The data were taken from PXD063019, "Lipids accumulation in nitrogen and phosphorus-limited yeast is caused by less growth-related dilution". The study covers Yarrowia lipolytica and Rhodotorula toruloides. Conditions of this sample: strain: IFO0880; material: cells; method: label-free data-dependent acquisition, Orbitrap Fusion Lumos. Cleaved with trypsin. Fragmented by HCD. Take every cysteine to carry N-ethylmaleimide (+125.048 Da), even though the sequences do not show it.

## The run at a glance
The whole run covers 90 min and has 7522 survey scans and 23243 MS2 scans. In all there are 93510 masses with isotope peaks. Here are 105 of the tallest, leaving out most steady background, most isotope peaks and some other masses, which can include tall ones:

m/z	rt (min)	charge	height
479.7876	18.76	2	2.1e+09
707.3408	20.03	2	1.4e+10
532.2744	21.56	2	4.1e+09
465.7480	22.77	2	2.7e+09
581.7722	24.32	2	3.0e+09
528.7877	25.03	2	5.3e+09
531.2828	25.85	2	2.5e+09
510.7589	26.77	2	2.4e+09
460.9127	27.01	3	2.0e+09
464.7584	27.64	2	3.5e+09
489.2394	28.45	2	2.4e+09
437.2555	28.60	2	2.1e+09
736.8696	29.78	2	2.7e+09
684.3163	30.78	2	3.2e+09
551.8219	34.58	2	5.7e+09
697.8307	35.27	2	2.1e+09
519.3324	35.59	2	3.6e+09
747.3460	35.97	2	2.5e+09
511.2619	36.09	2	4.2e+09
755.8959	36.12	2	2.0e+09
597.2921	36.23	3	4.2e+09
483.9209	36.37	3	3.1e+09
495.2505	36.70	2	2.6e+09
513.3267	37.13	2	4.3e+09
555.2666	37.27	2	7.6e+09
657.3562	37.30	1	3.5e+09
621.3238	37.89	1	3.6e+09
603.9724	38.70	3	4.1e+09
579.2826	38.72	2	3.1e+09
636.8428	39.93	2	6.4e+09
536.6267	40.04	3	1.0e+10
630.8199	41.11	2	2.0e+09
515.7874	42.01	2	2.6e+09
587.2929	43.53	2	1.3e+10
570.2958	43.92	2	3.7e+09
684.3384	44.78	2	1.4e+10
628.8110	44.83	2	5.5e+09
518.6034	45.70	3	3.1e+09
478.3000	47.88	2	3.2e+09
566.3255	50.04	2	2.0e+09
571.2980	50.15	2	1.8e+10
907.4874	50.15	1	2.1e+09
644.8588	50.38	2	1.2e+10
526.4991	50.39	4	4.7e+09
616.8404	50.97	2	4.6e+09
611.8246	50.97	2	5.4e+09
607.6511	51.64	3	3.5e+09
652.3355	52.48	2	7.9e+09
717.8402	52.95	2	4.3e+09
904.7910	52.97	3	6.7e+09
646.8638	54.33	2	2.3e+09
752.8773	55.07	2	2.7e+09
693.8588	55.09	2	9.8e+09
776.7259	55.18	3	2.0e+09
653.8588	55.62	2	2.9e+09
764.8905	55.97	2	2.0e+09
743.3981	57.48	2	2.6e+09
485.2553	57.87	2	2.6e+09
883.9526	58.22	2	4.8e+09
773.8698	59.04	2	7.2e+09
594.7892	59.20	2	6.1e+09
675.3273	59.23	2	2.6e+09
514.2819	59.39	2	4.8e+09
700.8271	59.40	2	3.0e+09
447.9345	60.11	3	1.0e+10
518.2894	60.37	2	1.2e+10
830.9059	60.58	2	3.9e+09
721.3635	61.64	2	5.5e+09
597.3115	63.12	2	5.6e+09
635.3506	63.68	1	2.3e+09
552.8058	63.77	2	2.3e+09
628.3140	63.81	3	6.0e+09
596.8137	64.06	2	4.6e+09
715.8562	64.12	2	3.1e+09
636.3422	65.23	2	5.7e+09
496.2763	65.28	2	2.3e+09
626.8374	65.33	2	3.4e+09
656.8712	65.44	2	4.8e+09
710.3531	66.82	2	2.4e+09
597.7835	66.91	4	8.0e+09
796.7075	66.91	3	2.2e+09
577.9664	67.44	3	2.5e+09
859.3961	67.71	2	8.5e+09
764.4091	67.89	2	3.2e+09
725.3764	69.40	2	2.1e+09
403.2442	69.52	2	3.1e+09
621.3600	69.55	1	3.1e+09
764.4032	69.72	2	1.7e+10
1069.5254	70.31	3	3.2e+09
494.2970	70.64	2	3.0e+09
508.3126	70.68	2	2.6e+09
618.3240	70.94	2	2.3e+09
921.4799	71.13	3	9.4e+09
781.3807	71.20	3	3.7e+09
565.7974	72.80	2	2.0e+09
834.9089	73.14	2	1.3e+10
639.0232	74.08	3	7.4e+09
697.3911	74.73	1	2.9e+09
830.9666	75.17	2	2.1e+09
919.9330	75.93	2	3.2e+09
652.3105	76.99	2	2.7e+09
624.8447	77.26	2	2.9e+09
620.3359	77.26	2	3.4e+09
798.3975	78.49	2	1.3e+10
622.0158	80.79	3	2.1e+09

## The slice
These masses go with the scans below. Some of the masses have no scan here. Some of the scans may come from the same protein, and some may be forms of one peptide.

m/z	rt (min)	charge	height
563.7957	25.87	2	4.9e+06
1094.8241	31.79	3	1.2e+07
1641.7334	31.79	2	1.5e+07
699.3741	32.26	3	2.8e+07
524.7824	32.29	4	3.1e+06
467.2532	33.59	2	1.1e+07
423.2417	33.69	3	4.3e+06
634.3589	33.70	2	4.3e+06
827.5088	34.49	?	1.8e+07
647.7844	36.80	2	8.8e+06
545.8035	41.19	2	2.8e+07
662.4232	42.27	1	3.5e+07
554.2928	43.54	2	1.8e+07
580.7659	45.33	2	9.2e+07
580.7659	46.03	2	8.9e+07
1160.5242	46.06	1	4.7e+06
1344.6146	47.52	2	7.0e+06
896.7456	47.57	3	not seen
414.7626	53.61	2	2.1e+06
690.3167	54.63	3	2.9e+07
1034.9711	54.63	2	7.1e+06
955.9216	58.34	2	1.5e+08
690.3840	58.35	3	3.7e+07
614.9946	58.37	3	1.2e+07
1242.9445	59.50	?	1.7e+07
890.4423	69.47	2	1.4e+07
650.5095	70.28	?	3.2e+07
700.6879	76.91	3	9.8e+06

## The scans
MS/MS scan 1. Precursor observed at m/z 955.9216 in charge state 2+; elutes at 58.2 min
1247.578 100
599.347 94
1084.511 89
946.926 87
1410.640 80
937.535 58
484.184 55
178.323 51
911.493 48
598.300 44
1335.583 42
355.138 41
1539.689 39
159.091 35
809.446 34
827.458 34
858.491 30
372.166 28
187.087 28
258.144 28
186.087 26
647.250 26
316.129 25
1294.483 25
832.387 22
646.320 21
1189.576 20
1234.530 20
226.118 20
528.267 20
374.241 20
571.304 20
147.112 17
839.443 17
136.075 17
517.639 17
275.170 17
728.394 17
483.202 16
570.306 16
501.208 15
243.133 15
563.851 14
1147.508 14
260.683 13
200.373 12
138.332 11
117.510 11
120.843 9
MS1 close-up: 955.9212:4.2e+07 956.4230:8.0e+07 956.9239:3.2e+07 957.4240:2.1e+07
Labelled peaks: 147.112 = y1, 275.170 = y2, 374.241 = y3, 599.347 = y5, 728.394 = y6, 1084.511 = y8, 1247.578 = y9, 1410.640 = y10, 1539.689 = y11, 186.087 = b2, 372.166 = b3, 501.208 = b4, 258.144 = y2-NH3, 355.138 = b3-NH3, 483.202 = b4-H2O, 484.184 = b4-NH3, 647.250 = b5-NH3, 1294.483 = b9-H2O, 946.926 = precursor-H2O++, 226.118 = int. PQ, 316.129 = int. WE, 136.075 = Y immonium, 159.091 = W immonium
Putative peptide: QGWEYYCQEPQVQK
ID confidence: 0.99
Protein: NADH dehydrogenase [ubiquinone] iron-sulfur protein 4, mitochondrial (FGENESH: predicted gene_11.279, A0A0K3CML2)

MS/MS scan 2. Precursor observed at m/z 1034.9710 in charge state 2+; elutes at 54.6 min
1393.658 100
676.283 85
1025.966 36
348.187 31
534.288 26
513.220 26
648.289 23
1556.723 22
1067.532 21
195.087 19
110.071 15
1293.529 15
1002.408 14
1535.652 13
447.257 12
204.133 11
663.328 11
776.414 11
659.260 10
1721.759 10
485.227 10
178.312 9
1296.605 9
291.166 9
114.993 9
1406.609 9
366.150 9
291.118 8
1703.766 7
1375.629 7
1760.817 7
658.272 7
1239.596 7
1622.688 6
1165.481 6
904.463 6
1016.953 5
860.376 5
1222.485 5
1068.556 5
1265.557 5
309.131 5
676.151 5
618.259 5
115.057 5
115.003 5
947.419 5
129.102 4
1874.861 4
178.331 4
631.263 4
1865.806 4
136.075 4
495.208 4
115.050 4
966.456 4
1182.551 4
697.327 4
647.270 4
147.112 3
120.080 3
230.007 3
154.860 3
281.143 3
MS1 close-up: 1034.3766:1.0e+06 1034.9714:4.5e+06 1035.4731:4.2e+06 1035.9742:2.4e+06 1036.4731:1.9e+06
Labelled peaks: 147.112 = y1, 204.133 = y2, 291.166 = y3, 348.187 = y4, 447.257 = y5, 534.288 = y6, 663.328 = y7, 776.414 = y8, 904.463 = y10, 1067.532 = y11, 1182.551 = y12, 1239.596 = y13, 1296.605 = y14, 1393.658 = y15, 697.327 = y15++, 1556.723 = y16, 1703.766 = y17, 1760.817 = y18, 1874.861 = y19, 966.456 = y20++, 195.087 = b2, 309.131 = b3, 366.150 = b4, 513.220 = b5, 676.283 = b6, 1002.408 = b10, 1165.481 = b11, 1222.485 = b12, 1293.529 = b13, 647.270 = b13++, 1406.609 = b14, 1535.652 = b15, 1622.688 = b16, 1721.759 = b17, 1865.806 = b19, 129.102 = y1-H2O, 1375.629 = y15-H2O, 291.118 = b3-H2O, 495.208 = b5-H2O, 658.272 = b6-H2O, 659.260 = b6-NH3, 485.227 = a5, 648.289 = a6, 1025.966 = precursor-H2O++, 115.050 = int. GG, 110.071 = H immonium, 120.080 = F immonium, 136.075 = Y immonium
Putative peptide: HGNGFYPGGDYGALESVGSGK
ID confidence: 0.99
Protein: histone deacetylase (RHTO0S_04e11804g, A0A061ARW6)

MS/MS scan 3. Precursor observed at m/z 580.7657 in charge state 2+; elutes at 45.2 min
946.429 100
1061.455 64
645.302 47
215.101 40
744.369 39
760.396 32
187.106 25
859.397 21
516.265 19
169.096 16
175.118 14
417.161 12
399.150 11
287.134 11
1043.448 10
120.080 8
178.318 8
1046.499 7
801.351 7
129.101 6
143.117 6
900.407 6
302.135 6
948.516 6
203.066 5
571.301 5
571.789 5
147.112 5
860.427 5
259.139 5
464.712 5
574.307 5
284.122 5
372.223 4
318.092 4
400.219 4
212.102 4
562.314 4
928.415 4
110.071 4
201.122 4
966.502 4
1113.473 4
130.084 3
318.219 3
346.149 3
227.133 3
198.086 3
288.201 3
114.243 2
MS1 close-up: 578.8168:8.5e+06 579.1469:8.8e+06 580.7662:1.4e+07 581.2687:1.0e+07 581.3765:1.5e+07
Labelled peaks: 175.118 = y1, 288.201 = y2, 516.265 = y3, 645.302 = y4, 744.369 = y5, 859.397 = y6, 946.429 = y7, 1061.455 = y8, 215.101 = b2, 302.135 = b3, 417.161 = b4, 928.415 = y7-H2O, 464.712 = y7-H2O++, 1043.448 = y8-H2O, 284.122 = b3-H2O, 399.150 = b4-H2O, 187.106 = a2, 203.066 = int. DS, 318.092 = int. DSD
Putative peptide: VDSDVECLR
ID confidence: 0.99
Protein: BY PROTMAP: gi|342320437|gb|EGU12377.1| Transducin family protein/WD-40 repeat family protein [Rhodotorula glutinis ATCC 204091] (FGENESH: predicted gene_7.357, A0A0K3CLM5)

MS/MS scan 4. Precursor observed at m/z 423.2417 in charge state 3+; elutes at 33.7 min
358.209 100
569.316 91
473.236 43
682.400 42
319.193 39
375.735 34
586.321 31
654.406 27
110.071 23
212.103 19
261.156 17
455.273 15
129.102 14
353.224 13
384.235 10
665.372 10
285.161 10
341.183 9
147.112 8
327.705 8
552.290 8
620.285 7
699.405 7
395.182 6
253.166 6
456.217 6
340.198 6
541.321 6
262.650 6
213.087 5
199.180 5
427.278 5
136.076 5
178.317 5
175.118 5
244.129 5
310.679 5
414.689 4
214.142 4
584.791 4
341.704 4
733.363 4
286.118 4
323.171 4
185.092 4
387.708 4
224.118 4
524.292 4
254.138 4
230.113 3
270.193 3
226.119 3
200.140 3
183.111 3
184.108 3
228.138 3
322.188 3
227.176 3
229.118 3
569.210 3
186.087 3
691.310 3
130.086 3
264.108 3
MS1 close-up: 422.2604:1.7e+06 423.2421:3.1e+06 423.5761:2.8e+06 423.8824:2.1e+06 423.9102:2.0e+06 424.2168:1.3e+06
Labelled peaks: 147.112 = y1, 261.156 = y2, 358.209 = y3, 473.236 = y4, 586.321 = y5, 699.405 = y6, 270.193 = b2, 384.235 = b3, 455.273 = b4, 228.138 = b4++, 569.316 = b5, 285.161 = b5++, 682.400 = b6, 341.704 = b6++, 129.102 = y1-H2O, 130.086 = y1-NH3, 244.129 = y2-NH3, 340.198 = y3-H2O, 341.183 = y3-NH3, 253.166 = b2-NH3, 184.108 = b3-NH3++, 552.290 = b5-NH3, 665.372 = b6-NH3, 427.278 = a4, 541.321 = a5, 654.406 = a6, 185.092 = int. DP-CO, 186.087 = int. NA, 199.180 = int. LL-CO, 212.103 = int. PN, 213.087 = int. DP, 227.176 = int. LL, 229.118 = int. LD
Putative peptide: IRNANLLDPNK
ID confidence: 0.99
Protein: Proteophosphoglycan ppg4 (FGENESH: predicted gene_4.28, A0A0K3CGU3)

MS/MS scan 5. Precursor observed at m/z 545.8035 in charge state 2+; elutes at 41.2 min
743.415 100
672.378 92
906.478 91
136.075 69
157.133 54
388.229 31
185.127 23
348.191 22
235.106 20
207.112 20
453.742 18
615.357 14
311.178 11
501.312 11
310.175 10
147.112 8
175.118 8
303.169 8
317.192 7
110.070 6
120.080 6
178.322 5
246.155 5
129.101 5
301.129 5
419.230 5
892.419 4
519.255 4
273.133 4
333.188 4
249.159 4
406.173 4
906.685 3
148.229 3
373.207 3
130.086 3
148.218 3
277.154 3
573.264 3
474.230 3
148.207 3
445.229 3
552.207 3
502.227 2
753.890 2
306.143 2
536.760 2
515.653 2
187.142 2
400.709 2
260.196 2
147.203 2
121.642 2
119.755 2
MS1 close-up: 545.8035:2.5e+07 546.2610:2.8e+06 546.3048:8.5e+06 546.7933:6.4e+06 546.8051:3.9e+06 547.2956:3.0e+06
Labelled peaks: 175.118 = y1, 246.155 = y2, 317.192 = y3, 388.229 = y4, 501.312 = y5, 615.357 = y6, 672.378 = y7, 743.415 = y8, 906.478 = y9, 453.742 = y9++, 185.127 = b2, 348.191 = b3, 419.230 = b4, 445.229 = y9-NH3++, 573.264 = b6-NH3, 157.133 = a2, 207.112 = int. YA-CO, 235.106 = int. YA, 249.159 = int. LY-CO, 277.154 = int. LY, 406.173 = int. YAGN, 136.075 = Y immonium
Putative peptide: ALYAGNIAAAR
ID confidence: 0.99
Protein: BY PROTMAP: gi|472581895|gb|EMS19603.1| BTB domain and ankyrin repeat containing protein [Rhodosporidium toruloides NP11] gi|647394941|emb|CDR36176.1| RHTO0S01e15918g1_1 [Rhodosporidium toruloides] (FGENESH: predicted gene_1.729, A0A0K3C7R2)

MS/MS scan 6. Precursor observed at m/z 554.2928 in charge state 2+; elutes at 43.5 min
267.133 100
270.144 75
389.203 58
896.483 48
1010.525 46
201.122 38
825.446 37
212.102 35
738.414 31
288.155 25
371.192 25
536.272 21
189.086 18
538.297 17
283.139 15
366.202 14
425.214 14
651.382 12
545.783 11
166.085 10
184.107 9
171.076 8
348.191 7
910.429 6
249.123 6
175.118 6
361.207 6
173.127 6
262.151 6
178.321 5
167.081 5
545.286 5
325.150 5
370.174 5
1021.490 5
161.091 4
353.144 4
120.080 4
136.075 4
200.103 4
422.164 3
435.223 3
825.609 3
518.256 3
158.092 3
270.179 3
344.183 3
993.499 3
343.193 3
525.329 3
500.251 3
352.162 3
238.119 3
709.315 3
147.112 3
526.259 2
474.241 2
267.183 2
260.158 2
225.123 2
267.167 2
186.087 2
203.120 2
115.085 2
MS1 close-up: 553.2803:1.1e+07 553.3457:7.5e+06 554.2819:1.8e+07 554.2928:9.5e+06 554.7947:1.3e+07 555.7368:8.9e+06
Labelled peaks: 175.118 = y1, 262.151 = y2, 425.214 = y3, 538.297 = y4, 651.382 = y5, 738.414 = y6, 825.446 = y7, 896.483 = y8, 1010.525 = y9, 212.102 = b2, 283.139 = b3, 370.174 = b4, 158.092 = y1-NH3, 993.499 = y9-NH3, 352.162 = b4-H2O, 353.144 = b4-NH3, 184.107 = a2, 545.286 = precursor-H2O++, 545.783 = precursor-NH3++, 270.144 = int. SSL-H2O, 288.155 = int. SSL, 136.075 = Y immonium
Putative peptide: PNASSLLYSR
ID confidence: 0.99
Protein: FGENESH: predicted gene_15.204 protein (FGENESH: predicted gene_15.204, A0A0K3CQS8)

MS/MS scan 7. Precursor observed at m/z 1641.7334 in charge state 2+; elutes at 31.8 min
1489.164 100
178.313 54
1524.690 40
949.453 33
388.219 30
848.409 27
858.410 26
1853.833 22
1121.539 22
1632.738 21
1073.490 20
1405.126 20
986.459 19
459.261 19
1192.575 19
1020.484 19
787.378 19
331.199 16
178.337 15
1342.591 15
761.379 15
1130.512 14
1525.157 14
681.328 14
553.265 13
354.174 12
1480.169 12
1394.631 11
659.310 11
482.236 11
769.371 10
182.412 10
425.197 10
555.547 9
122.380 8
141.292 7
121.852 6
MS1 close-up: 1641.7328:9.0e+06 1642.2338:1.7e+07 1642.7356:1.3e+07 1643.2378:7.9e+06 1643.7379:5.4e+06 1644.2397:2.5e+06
Labelled peaks: 331.199 = y3, 388.219 = y4, 459.261 = y5, 761.379 = y8, 848.409 = y9, 949.453 = y10, 1020.484 = y11, 1121.539 = y12, 1192.575 = y13, 1394.631 = y15, 1853.833 = y20, 1405.126 = y32++, 1489.164 = y34++, 1524.690 = y35++, 659.310 = b7, 787.378 = b9, 858.410 = b10, 986.459 = b12, 1073.490 = b13, 1130.512 = b14, 1342.591 = b16, 1480.169 = y34-H2O++, 769.371 = b9-H2O, 1632.738 = precursor-H2O++, 354.174 = int. PAGQ, 482.236 = int. PAGQGA
Putative peptide: YAAPAGQGAAGASGPDSPSSSTSDATATSSSQAGPSK
ID confidence: 0.99
Protein: Proteophosphoglycan 5 (FGENESH: predicted gene_3.397, A0A0K3CC09)

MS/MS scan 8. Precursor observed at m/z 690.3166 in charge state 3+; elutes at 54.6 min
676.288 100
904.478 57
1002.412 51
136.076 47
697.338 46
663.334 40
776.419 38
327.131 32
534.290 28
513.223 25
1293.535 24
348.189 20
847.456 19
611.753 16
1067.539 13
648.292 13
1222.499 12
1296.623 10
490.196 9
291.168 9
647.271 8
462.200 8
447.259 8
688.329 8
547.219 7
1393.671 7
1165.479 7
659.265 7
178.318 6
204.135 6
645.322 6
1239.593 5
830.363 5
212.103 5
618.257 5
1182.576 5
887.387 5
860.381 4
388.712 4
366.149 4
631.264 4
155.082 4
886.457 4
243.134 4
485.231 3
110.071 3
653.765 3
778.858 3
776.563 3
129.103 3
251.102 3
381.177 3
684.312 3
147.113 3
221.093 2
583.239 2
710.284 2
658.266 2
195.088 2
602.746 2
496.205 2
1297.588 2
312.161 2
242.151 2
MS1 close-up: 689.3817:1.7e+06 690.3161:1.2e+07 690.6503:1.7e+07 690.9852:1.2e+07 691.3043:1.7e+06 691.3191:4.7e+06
The same neutral mass as scan 2, in a different charge state and at about the same time. The peaks in common include scan 2's y8, y10, y11, y12, y13, y14, y15 and y15++.
Labelled peaks: 147.113 = y1, 204.135 = y2, 291.168 = y3, 348.189 = y4, 447.259 = y5, 534.290 = y6, 663.334 = y7, 776.419 = y8, 388.712 = y8++, 847.456 = y9, 904.478 = y10, 1067.539 = y11, 1182.576 = y12, 1239.593 = y13, 1296.623 = y14, 1393.671 = y15, 697.338 = y15++, 195.088 = b2, 513.223 = b5, 676.288 = b6, 830.363 = b8, 887.387 = b9, 1002.412 = b10, 1165.479 = b11, 583.239 = b11++, 1222.499 = b12, 611.753 = b12++, 1293.535 = b13, 647.271 = b13++, 129.103 = y1-H2O, 645.322 = y7-H2O, 688.329 = y15-H2O++, 659.265 = b6-NH3, 602.746 = b12-H2O++, 485.231 = a5, 648.292 = a6, 684.312 = precursor-H2O+++, 155.082 = int. PG, 212.103 = int. PGG, 221.093 = int. YG, 242.151 = int. GAL, 243.134 = int. LE, 327.131 = int. PGGD, 490.196 = int. PGGDY, 547.219 = int. PGGDYG, 110.071 = H immonium, 136.076 = Y immonium
Putative peptide: HGNGFYPGGDYGALESVGSGK
ID confidence: 0.99
Protein: histone deacetylase (RHTO0S_04e11804g, A0A061ARW6)

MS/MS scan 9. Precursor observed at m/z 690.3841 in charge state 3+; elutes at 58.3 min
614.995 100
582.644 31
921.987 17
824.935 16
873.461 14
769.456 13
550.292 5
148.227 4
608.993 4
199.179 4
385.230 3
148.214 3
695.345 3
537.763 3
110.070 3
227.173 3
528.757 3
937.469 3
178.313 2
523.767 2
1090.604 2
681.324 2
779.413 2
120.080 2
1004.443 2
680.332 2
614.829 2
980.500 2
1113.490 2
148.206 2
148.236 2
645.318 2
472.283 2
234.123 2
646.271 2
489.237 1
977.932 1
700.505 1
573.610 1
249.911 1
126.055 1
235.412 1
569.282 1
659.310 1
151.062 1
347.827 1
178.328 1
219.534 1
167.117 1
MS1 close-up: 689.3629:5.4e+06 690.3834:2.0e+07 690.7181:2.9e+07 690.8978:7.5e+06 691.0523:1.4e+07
Labelled peaks: 472.283 = y4, 769.456 = y7, 385.230 = y7++, 1090.604 = y10, 824.935 = y16++, 873.461 = y17++, 582.644 = y17+++, 921.987 = y18++, 614.995 = y18+++, 227.173 = b2, 199.179 = a2, 110.070 = H immonium
Putative peptide: LLPPPSSSLSPSHPSLPVTR
ID confidence: 0.90
Protein: Proteophosphoglycan ppg4 (FGENESH: predicted gene_4.28, A0A0K3CGU3)

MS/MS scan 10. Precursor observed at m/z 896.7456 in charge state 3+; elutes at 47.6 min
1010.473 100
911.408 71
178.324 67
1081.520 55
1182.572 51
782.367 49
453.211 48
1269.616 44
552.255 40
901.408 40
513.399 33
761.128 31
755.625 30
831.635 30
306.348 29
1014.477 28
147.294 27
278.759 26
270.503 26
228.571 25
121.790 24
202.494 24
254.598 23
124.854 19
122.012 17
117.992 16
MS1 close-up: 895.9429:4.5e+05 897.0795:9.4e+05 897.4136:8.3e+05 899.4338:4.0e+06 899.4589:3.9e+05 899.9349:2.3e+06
Labelled peaks: 453.211 = y3, 782.367 = y6, 911.408 = y7, 1010.473 = y8, 1081.520 = y9, 1182.572 = y10, 1269.616 = y11, 901.408 = b10, 1014.477 = b11
Putative peptide: QPASNASTSGIGSSSSSTAVEETVYDR
ID confidence: 0.90
Protein: Uncharacterized protein (FGENESH: predicted gene_1.444, A0A0K3C6W4)

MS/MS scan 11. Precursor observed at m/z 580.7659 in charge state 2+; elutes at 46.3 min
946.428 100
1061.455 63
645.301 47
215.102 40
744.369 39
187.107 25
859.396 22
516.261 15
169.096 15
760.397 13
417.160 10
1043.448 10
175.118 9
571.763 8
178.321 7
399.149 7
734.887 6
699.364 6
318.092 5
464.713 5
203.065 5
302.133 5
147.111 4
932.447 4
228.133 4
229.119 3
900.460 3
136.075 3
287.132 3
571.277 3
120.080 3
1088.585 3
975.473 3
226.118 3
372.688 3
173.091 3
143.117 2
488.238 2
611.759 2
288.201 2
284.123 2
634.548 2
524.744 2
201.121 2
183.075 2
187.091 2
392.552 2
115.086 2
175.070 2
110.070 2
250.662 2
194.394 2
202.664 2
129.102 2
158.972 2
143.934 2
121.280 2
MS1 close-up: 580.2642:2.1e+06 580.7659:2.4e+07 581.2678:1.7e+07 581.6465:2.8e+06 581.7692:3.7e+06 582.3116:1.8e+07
The same precursor as scan 3. Shared peaks include that scan's y1, y2, y3, y4, y5, y6, y7 and y8.
Labelled peaks: 175.118 = y1, 288.201 = y2, 516.261 = y3, 645.301 = y4, 744.369 = y5, 372.688 = y5++, 859.396 = y6, 946.428 = y7, 1061.455 = y8, 215.102 = b2, 302.133 = b3, 417.160 = b4, 464.713 = y7-H2O++, 1043.448 = y8-H2O, 284.123 = b3-H2O, 399.149 = b4-H2O, 187.107 = a2, 571.763 = precursor-H2O++, 175.070 = int. DS-CO, 201.121 = int. VE-CO, 203.065 = int. DS, 229.119 = int. VE, 318.092 = int. DSD
Putative peptide: VDSDVECLR
ID confidence: 0.99
Protein: BY PROTMAP: gi|342320437|gb|EGU12377.1| Transducin family protein/WD-40 repeat family protein [Rhodotorula glutinis ATCC 204091] (FGENESH: predicted gene_7.357, A0A0K3CLM5)

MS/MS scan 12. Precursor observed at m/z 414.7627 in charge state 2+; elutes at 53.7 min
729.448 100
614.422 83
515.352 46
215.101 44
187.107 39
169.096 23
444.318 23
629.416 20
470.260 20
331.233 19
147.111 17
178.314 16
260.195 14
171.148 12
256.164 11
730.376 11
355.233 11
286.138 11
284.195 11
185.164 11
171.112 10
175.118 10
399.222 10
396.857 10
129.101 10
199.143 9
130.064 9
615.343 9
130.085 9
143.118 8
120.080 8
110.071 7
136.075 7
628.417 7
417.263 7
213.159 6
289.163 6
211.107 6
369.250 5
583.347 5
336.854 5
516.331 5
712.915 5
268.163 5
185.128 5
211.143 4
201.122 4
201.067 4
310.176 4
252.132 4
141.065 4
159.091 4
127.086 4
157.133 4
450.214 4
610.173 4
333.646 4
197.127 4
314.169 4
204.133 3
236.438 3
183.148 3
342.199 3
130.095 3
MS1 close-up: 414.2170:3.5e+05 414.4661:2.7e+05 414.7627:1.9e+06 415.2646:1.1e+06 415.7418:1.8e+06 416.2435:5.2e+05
Labelled peaks: 147.111 = y1, 260.195 = y2, 331.233 = y3, 444.318 = y4, 515.352 = y5, 614.422 = y6, 729.448 = y7, 215.101 = b2, 314.169 = b3, 129.101 = y1-H2O, 130.085 = y1-NH3, 187.107 = a2, 143.118 = int. VA-CO, 157.133 = int. AL-CO, 171.112 = int. VA, 185.128 = int. AL, 256.164 = int. ALA, 284.195 = int. VAL, 286.138 = int. DVA, 355.233 = int. VALA, 369.250 = int. ALAL, 399.222 = int. DVAL
Putative peptide: VDVALALK
ID confidence: 0.99
Protein: Thiamine biosynthetic bifunctional enzyme Thi4 (AAT19DRAFT_16213, A0A2T0A648)

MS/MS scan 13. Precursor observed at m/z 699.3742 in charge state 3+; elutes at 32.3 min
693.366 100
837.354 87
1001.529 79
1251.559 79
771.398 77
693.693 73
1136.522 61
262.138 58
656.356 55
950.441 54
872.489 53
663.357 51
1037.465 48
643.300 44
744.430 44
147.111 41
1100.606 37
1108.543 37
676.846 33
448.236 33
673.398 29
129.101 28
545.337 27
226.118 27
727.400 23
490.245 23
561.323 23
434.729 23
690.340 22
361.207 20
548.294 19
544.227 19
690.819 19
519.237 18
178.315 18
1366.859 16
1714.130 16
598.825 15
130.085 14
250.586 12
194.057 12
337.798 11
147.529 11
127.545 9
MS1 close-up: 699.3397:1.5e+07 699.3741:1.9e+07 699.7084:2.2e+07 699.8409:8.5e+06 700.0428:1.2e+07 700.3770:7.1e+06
Labelled peaks: 545.337 = y5, 673.398 = y6, 744.430 = y7, 872.489 = y8, 1001.529 = y9, 1100.606 = y10, 663.357 = y12++, 727.400 = y13++, 544.227 = b4, 643.300 = b5, 771.398 = b6, 434.729 = b7++, 548.294 = b9++, 676.846 = b11++, 656.356 = y6-NH3, 490.245 = b8-NH3++, 693.366 = precursor-H2O+++, 693.693 = precursor-NH3+++, 226.118 = int. PQ
Putative peptide: EREEVKPQVEQAQVATVR
ID confidence: 0.99
Protein: Mitochondrial carrier domain-containing protein (AAT19DRAFT_9695, A0A2T0A0P0)
Likely interfering peptide: RMYEQEISVDK (2+), giving 147.111 = y1, 262.138 = y2, 361.207 = y3, 448.236 = y4, 561.323 = y5, 837.354 = b6, 1037.465 = b8, 1251.559 = b10

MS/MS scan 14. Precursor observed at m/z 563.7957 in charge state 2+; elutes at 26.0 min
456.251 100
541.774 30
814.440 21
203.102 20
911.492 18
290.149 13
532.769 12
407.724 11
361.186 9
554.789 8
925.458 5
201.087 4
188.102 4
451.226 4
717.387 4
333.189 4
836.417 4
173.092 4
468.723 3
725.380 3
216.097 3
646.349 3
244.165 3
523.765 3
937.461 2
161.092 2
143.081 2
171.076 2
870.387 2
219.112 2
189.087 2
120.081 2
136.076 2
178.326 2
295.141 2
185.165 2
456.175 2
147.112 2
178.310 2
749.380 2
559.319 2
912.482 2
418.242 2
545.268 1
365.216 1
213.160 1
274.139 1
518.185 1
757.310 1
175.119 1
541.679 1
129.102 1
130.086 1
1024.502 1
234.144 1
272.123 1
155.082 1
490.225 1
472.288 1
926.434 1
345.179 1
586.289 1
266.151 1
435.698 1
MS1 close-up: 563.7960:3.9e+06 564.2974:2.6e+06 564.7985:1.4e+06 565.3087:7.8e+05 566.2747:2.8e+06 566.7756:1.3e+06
Labelled peaks: 175.119 = y1, 472.288 = y4, 559.319 = y5, 646.349 = y6, 717.387 = y7, 814.440 = y8, 407.724 = y8++, 911.492 = y9, 456.251 = y9++, 216.097 = b2, 295.141 = b3-H2O, 188.102 = a2, 554.789 = precursor-H2O++, 266.151 = int. PPA, 272.123 = int. SSP
Putative peptide: NTPPASSPSLR
ID confidence: 0.99
Protein: BY PROTMAP: gi|472581895|gb|EMS19603.1| BTB domain and ankyrin repeat containing protein [Rhodosporidium toruloides NP11] gi|647394941|emb|CDR36176.1| RHTO0S01e15918g1_1 [Rhodosporidium toruloides] (FGENESH: predicted gene_1.729, A0A0K3C7R2)

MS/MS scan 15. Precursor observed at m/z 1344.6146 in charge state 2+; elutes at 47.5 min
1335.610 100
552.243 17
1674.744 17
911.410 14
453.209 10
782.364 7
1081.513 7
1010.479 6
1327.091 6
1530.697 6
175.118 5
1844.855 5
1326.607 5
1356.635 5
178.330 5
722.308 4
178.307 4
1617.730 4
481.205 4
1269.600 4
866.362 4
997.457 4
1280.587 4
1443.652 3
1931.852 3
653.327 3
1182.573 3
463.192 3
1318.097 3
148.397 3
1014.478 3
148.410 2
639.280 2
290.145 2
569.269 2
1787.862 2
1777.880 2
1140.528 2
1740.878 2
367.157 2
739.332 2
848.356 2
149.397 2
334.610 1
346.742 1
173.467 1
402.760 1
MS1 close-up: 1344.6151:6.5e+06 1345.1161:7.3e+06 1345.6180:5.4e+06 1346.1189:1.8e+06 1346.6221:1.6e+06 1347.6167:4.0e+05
The same neutral mass as scan 10, in a different charge state and at about the same time. The peaks in common include that scan's b11, y3, y6, y7, y8, y9, y10 and y11.
Labelled peaks: 175.118 = y1, 290.145 = y2, 453.209 = y3, 653.327 = y5, 782.364 = y6, 911.410 = y7, 1010.479 = y8, 1081.513 = y9, 1182.573 = y10, 1269.600 = y11, 1356.635 = y12, 1443.652 = y13, 1530.697 = y14, 1617.730 = y15, 1674.744 = y16, 1787.862 = y17, 1844.855 = y18, 1931.852 = y19, 1280.587 = y26++, 569.269 = b6, 1014.478 = b11, 367.157 = b4-NH3, 481.205 = b5-NH3, 552.243 = b6-NH3, 639.280 = b7-NH3, 739.332 = b8-H2O, 997.457 = b11-NH3, 1140.528 = b13-H2O, 1335.610 = precursor-H2O++
Putative peptide: QPASNASTSGIGSSSSSTAVEETVYDR
ID confidence: 0.99
Protein: Uncharacterized protein (FGENESH: predicted gene_1.444, A0A0K3C6W4)

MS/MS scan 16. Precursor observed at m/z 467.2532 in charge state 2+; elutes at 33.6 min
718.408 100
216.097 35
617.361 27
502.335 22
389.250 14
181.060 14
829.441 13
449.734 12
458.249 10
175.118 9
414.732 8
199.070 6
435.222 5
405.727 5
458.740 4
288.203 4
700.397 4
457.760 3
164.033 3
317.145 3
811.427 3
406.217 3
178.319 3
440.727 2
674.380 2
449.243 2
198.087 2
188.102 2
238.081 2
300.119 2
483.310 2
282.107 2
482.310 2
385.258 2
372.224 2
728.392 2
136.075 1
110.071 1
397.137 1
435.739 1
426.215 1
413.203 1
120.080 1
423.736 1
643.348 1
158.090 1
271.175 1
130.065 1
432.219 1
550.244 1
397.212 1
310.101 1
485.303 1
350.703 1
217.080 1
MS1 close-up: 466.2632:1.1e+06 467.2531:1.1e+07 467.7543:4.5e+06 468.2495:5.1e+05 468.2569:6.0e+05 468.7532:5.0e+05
Labelled peaks: 175.118 = y1, 288.203 = y2, 389.250 = y3, 502.335 = y4, 617.361 = y5, 718.408 = y6, 423.736 = y7++, 216.097 = b2, 317.145 = b3, 158.090 = y1-NH3, 271.175 = y2-NH3, 372.224 = y3-NH3, 485.303 = y4-NH3, 700.397 = y6-H2O, 350.703 = y6-H2O++, 829.441 = y7-NH3, 414.732 = y7-H2O++, 198.087 = b2-H2O, 199.070 = b2-NH3, 300.119 = b3-NH3, 188.102 = a2, 458.249 = precursor-H2O++, 458.740 = precursor-NH3++, 217.080 = int. TD
Putative peptide: SQTDLTLR
ID confidence: 0.99
Protein: Uncharacterized protein (FGENESH: predicted gene_1.444, A0A0K3C6W4)

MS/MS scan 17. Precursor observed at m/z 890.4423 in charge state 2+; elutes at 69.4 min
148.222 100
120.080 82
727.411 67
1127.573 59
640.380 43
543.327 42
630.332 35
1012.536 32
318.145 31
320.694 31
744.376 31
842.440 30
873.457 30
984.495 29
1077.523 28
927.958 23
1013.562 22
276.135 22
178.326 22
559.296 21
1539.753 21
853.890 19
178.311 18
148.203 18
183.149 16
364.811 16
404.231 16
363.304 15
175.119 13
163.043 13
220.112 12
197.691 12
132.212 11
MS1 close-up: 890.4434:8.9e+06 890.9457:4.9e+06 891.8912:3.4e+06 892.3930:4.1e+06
Labelled peaks: no assignments
Putative peptide: not identified

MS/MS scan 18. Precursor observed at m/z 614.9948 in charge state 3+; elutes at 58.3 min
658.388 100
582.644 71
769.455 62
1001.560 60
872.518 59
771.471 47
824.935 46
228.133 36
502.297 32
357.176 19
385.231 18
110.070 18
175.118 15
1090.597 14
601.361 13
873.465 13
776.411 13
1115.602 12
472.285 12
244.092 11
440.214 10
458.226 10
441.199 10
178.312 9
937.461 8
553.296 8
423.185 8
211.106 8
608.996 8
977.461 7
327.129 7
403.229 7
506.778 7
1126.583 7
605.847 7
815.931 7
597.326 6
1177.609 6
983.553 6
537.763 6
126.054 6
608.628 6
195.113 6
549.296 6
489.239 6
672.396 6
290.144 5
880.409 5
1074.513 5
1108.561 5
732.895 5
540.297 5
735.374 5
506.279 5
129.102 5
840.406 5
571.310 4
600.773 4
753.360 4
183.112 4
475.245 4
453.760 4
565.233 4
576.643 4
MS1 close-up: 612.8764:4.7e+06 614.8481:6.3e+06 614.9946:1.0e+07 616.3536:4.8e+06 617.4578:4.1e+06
Relative to scan 9, the neutral mass is about 226.17 Da lighter. The two peak together, so the shorter may have broken off the longer in the ion source. Shared peaks include that scan's y4, y7, y7++, y10, y16++, y17++ and y17+++.
Labelled peaks: 175.118 = y1, 472.285 = y4, 672.396 = y6, 769.455 = y7, 385.231 = y7++, 453.760 = y8++, 1090.597 = y10, 732.895 = y14++, 776.411 = y15++, 824.935 = y16++, 873.465 = y17++, 582.644 = y17+++, 195.113 = b2, 937.461 = b10, 1074.513 = b11, 537.763 = b11++, 228.133 = y4-NH3++, 815.931 = y16-H2O++, 735.374 = b8-H2O, 608.996 = precursor-H2O+++, 110.070 = H immonium
Putative peptide: PPPSSSLSPSHPSLPVTR
ID confidence: 0.99
Protein: Proteophosphoglycan ppg4 (FGENESH: predicted gene_4.28, A0A0K3CGU3)

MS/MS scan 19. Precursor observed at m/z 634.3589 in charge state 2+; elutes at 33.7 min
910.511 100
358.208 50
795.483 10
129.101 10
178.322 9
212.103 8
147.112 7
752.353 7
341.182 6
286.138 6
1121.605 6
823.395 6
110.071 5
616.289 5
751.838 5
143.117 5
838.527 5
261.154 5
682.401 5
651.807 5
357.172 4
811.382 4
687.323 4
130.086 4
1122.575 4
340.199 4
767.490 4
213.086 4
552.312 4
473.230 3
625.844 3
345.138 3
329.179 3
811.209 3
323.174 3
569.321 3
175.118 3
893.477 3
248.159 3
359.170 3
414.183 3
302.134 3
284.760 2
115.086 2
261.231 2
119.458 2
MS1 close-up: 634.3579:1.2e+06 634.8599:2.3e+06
The same neutral mass as scan 4, at another charge and at about the same time. Shared peaks include that scan's b5, b6, y1, y2, y3 and y4.
Labelled peaks: 147.112 = y1, 261.154 = y2, 358.208 = y3, 473.230 = y4, 569.321 = b5, 682.401 = b6, 795.483 = b7, 910.511 = b8, 1121.605 = b10, 129.101 = y1-H2O, 130.086 = y1-NH3, 340.199 = y3-H2O, 341.182 = y3-NH3, 893.477 = b8-NH3, 552.312 = b10-H2O++, 767.490 = a7, 625.844 = precursor-NH3++, 212.103 = int. PN, 213.086 = int. DP
Putative peptide: IRNANLLDPNK
ID confidence: 0.99
Protein: Proteophosphoglycan ppg4 (FGENESH: predicted gene_4.28, A0A0K3CGU3)

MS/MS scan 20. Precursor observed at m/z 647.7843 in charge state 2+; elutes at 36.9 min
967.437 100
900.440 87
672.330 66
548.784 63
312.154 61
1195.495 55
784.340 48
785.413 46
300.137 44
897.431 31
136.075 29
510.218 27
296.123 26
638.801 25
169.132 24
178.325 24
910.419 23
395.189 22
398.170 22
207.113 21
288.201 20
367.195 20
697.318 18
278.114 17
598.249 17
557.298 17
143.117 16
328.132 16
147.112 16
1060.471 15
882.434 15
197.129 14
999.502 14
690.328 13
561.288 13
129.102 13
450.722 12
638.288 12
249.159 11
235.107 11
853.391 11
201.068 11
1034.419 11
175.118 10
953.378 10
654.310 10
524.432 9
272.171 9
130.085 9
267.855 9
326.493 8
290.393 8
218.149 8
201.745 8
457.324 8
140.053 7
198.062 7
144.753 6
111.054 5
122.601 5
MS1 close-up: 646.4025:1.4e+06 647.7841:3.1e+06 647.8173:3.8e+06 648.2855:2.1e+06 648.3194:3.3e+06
Labelled peaks: 147.112 = y1, 561.288 = y5, 690.328 = y6, 853.391 = y7, 910.419 = y8, 967.437 = y9, 1195.495 = y10, 598.249 = y10++, 328.132 = b2, 129.102 = y1-H2O, 130.085 = y1-NH3, 300.137 = a2, 278.114 = int. GGY, 136.075 = Y immonium
Putative peptide: VCGGYEADEVK
ID confidence: 0.99
Protein: Regulator of chromosome condensation 1/beta-lactamase-inhibitor protein II (AAT19DRAFT_12322, A0A2T0AFZ0)

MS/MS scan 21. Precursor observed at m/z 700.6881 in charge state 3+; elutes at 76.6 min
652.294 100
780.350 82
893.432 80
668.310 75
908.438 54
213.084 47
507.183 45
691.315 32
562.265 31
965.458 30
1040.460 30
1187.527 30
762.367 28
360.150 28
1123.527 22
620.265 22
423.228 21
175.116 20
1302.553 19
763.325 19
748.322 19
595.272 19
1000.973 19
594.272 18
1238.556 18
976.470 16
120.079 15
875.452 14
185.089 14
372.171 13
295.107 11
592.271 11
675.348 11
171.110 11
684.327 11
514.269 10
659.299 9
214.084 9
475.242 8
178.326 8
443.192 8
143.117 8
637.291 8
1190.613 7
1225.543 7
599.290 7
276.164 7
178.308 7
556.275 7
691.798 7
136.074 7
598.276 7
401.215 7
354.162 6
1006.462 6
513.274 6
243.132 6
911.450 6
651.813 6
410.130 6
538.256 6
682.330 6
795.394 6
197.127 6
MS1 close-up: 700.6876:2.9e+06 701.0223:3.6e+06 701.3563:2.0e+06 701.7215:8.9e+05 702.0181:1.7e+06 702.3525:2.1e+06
Labelled peaks: 175.116 = y1, 562.265 = y4, 675.348 = y5, 875.452 = y7, 795.394 = y13++, 908.438 = y15++, 965.458 = y16++, 1000.973 = y17++, 171.110 = b2, 143.117 = a2, 136.074 = Y immonium
Putative peptide: VANPEYHVDSILSLSWNR
ID confidence: 0.90
Protein: BY PROTMAP: gi|342320437|gb|EGU12377.1| Transducin family protein/WD-40 repeat family protein [Rhodotorula glutinis ATCC 204091] (FGENESH: predicted gene_7.357, A0A0K3CLM5)

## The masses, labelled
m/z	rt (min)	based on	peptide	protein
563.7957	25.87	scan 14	NTPPASSPSLR	BY PROTMAP: gi|472581895|gb|EMS19603.1| BTB domain and ankyrin repeat containing protein [Rhodosporidium toruloides NP11] gi|647394941|emb|CDR36176.1| RHTO0S01e15918g1_1 [Rhodosporidium toruloides] (A0A0K3C7R2)
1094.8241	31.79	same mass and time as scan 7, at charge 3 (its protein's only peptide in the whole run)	YAAPAGQGAAGASGPDSPSSSTSDATATSSSQAGPSK	Proteophosphoglycan 5 (A0A0K3CC09) (rests on one peptide)
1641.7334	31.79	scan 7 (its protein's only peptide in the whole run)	YAAPAGQGAAGASGPDSPSSSTSDATATSSSQAGPSK	Proteophosphoglycan 5 (A0A0K3CC09) (rests on one peptide)
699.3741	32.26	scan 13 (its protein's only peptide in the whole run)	EREEVKPQVEQAQVATVR	Mitochondrial carrier domain-containing protein (A0A2T0A0P0) (rests on one peptide)
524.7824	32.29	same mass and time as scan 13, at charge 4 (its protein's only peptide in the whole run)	EREEVKPQVEQAQVATVR	Mitochondrial carrier domain-containing protein (A0A2T0A0P0) (rests on one peptide)
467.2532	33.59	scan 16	SQTDLTLR	Uncharacterized protein (A0A0K3C6W4)
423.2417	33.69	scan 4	IRNANLLDPNK	Proteophosphoglycan ppg4 (A0A0K3CGU3)
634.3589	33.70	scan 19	IRNANLLDPNK	Proteophosphoglycan ppg4 (A0A0K3CGU3)
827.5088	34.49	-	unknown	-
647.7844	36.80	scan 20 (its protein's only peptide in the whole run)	VCGGYEADEVK	Regulator of chromosome condensation 1/beta-lactamase-inhibitor protein II (A0A2T0AFZ0) (rests on one peptide)
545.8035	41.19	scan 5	ALYAGNIAAAR	BY PROTMAP: gi|472581895|gb|EMS19603.1| BTB domain and ankyrin repeat containing protein [Rhodosporidium toruloides NP11] gi|647394941|emb|CDR36176.1| RHTO0S01e15918g1_1 [Rhodosporidium toruloides] (A0A0K3C7R2)
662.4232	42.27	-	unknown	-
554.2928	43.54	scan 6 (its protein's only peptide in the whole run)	PNASSLLYSR	FGENESH: predicted gene_15.204 protein (A0A0K3CQS8) (rests on one peptide)
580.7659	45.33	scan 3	VDSDVECLR	BY PROTMAP: gi|342320437|gb|EGU12377.1| Transducin family protein/WD-40 repeat family protein [Rhodotorula glutinis ATCC 204091] (A0A0K3CLM5)
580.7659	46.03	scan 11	VDSDVECLR	BY PROTMAP: gi|342320437|gb|EGU12377.1| Transducin family protein/WD-40 repeat family protein [Rhodotorula glutinis ATCC 204091] (A0A0K3CLM5)
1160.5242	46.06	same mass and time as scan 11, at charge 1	VDSDVECLR	BY PROTMAP: gi|342320437|gb|EGU12377.1| Transducin family protein/WD-40 repeat family protein [Rhodotorula glutinis ATCC 204091] (A0A0K3CLM5)
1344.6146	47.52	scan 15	QPASNASTSGIGSSSSSTAVEETVYDR	Uncharacterized protein (A0A0K3C6W4)
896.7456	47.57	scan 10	QPASNASTSGIGSSSSSTAVEETVYDR	Uncharacterized protein (A0A0K3C6W4)
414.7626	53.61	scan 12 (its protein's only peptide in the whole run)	VDVALALK	Thiamine biosynthetic bifunctional enzyme Thi4 (A0A2T0A648) (rests on one peptide)
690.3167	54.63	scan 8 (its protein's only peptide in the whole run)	HGNGFYPGGDYGALESVGSGK	histone deacetylase (A0A061ARW6) (rests on one peptide)
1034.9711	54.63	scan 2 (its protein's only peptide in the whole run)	HGNGFYPGGDYGALESVGSGK	histone deacetylase (A0A061ARW6) (rests on one peptide)
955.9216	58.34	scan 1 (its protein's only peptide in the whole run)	QGWEYYCQEPQVQK	NADH dehydrogenase [ubiquinone] iron-sulfur protein 4, mitochondrial (A0A0K3CML2) (rests on one peptide)
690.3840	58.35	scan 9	LLPPPSSSLSPSHPSLPVTR	Proteophosphoglycan ppg4 (A0A0K3CGU3)
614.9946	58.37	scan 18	PPPSSSLSPSHPSLPVTR	Proteophosphoglycan ppg4 (A0A0K3CGU3)
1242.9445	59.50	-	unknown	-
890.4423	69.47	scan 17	unknown	-
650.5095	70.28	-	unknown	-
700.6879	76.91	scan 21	VANPEYHVDSILSLSWNR	BY PROTMAP: gi|342320437|gb|EGU12377.1| Transducin family protein/WD-40 repeat family protein [Rhodotorula glutinis ATCC 204091] (A0A0K3CLM5)

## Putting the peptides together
- Scans 3, 11 and 21: 2 peptides of BY PROTMAP: gi|342320437|gb|EGU12377.1| Transducin family protein/WD-40 repeat family protein [Rhodotorula glutinis ATCC 204091] (FGENESH: predicted gene_7.357, A0A0K3CLM5). These scans cover residues 689-706 and 784-792 of its 964 residues.
- Scans 4, 9, 18 and 19: 3 peptides of Proteophosphoglycan ppg4 (FGENESH: predicted gene_4.28, A0A0K3CGU3). These scans cover residues 203-213 and 342-361 of its 506 residues.
- Scans 5 and 14: 2 peptides of BY PROTMAP: gi|472581895|gb|EMS19603.1| BTB domain and ankyrin repeat containing protein [Rhodosporidium toruloides NP11] gi|647394941|emb|CDR36176.1| RHTO0S01e15918g1_1 [Rhodosporidium toruloides] (FGENESH: predicted gene_1.729, A0A0K3C7R2). These scans cover residues 125-135 and 1257-1267 of its 1501 residues.
- Scans 10, 15 and 16: 2 peptides of Uncharacterized protein (FGENESH: predicted gene_1.444, A0A0K3C6W4). These scans cover residues 587-594 and 867-893 of its 1153 residues.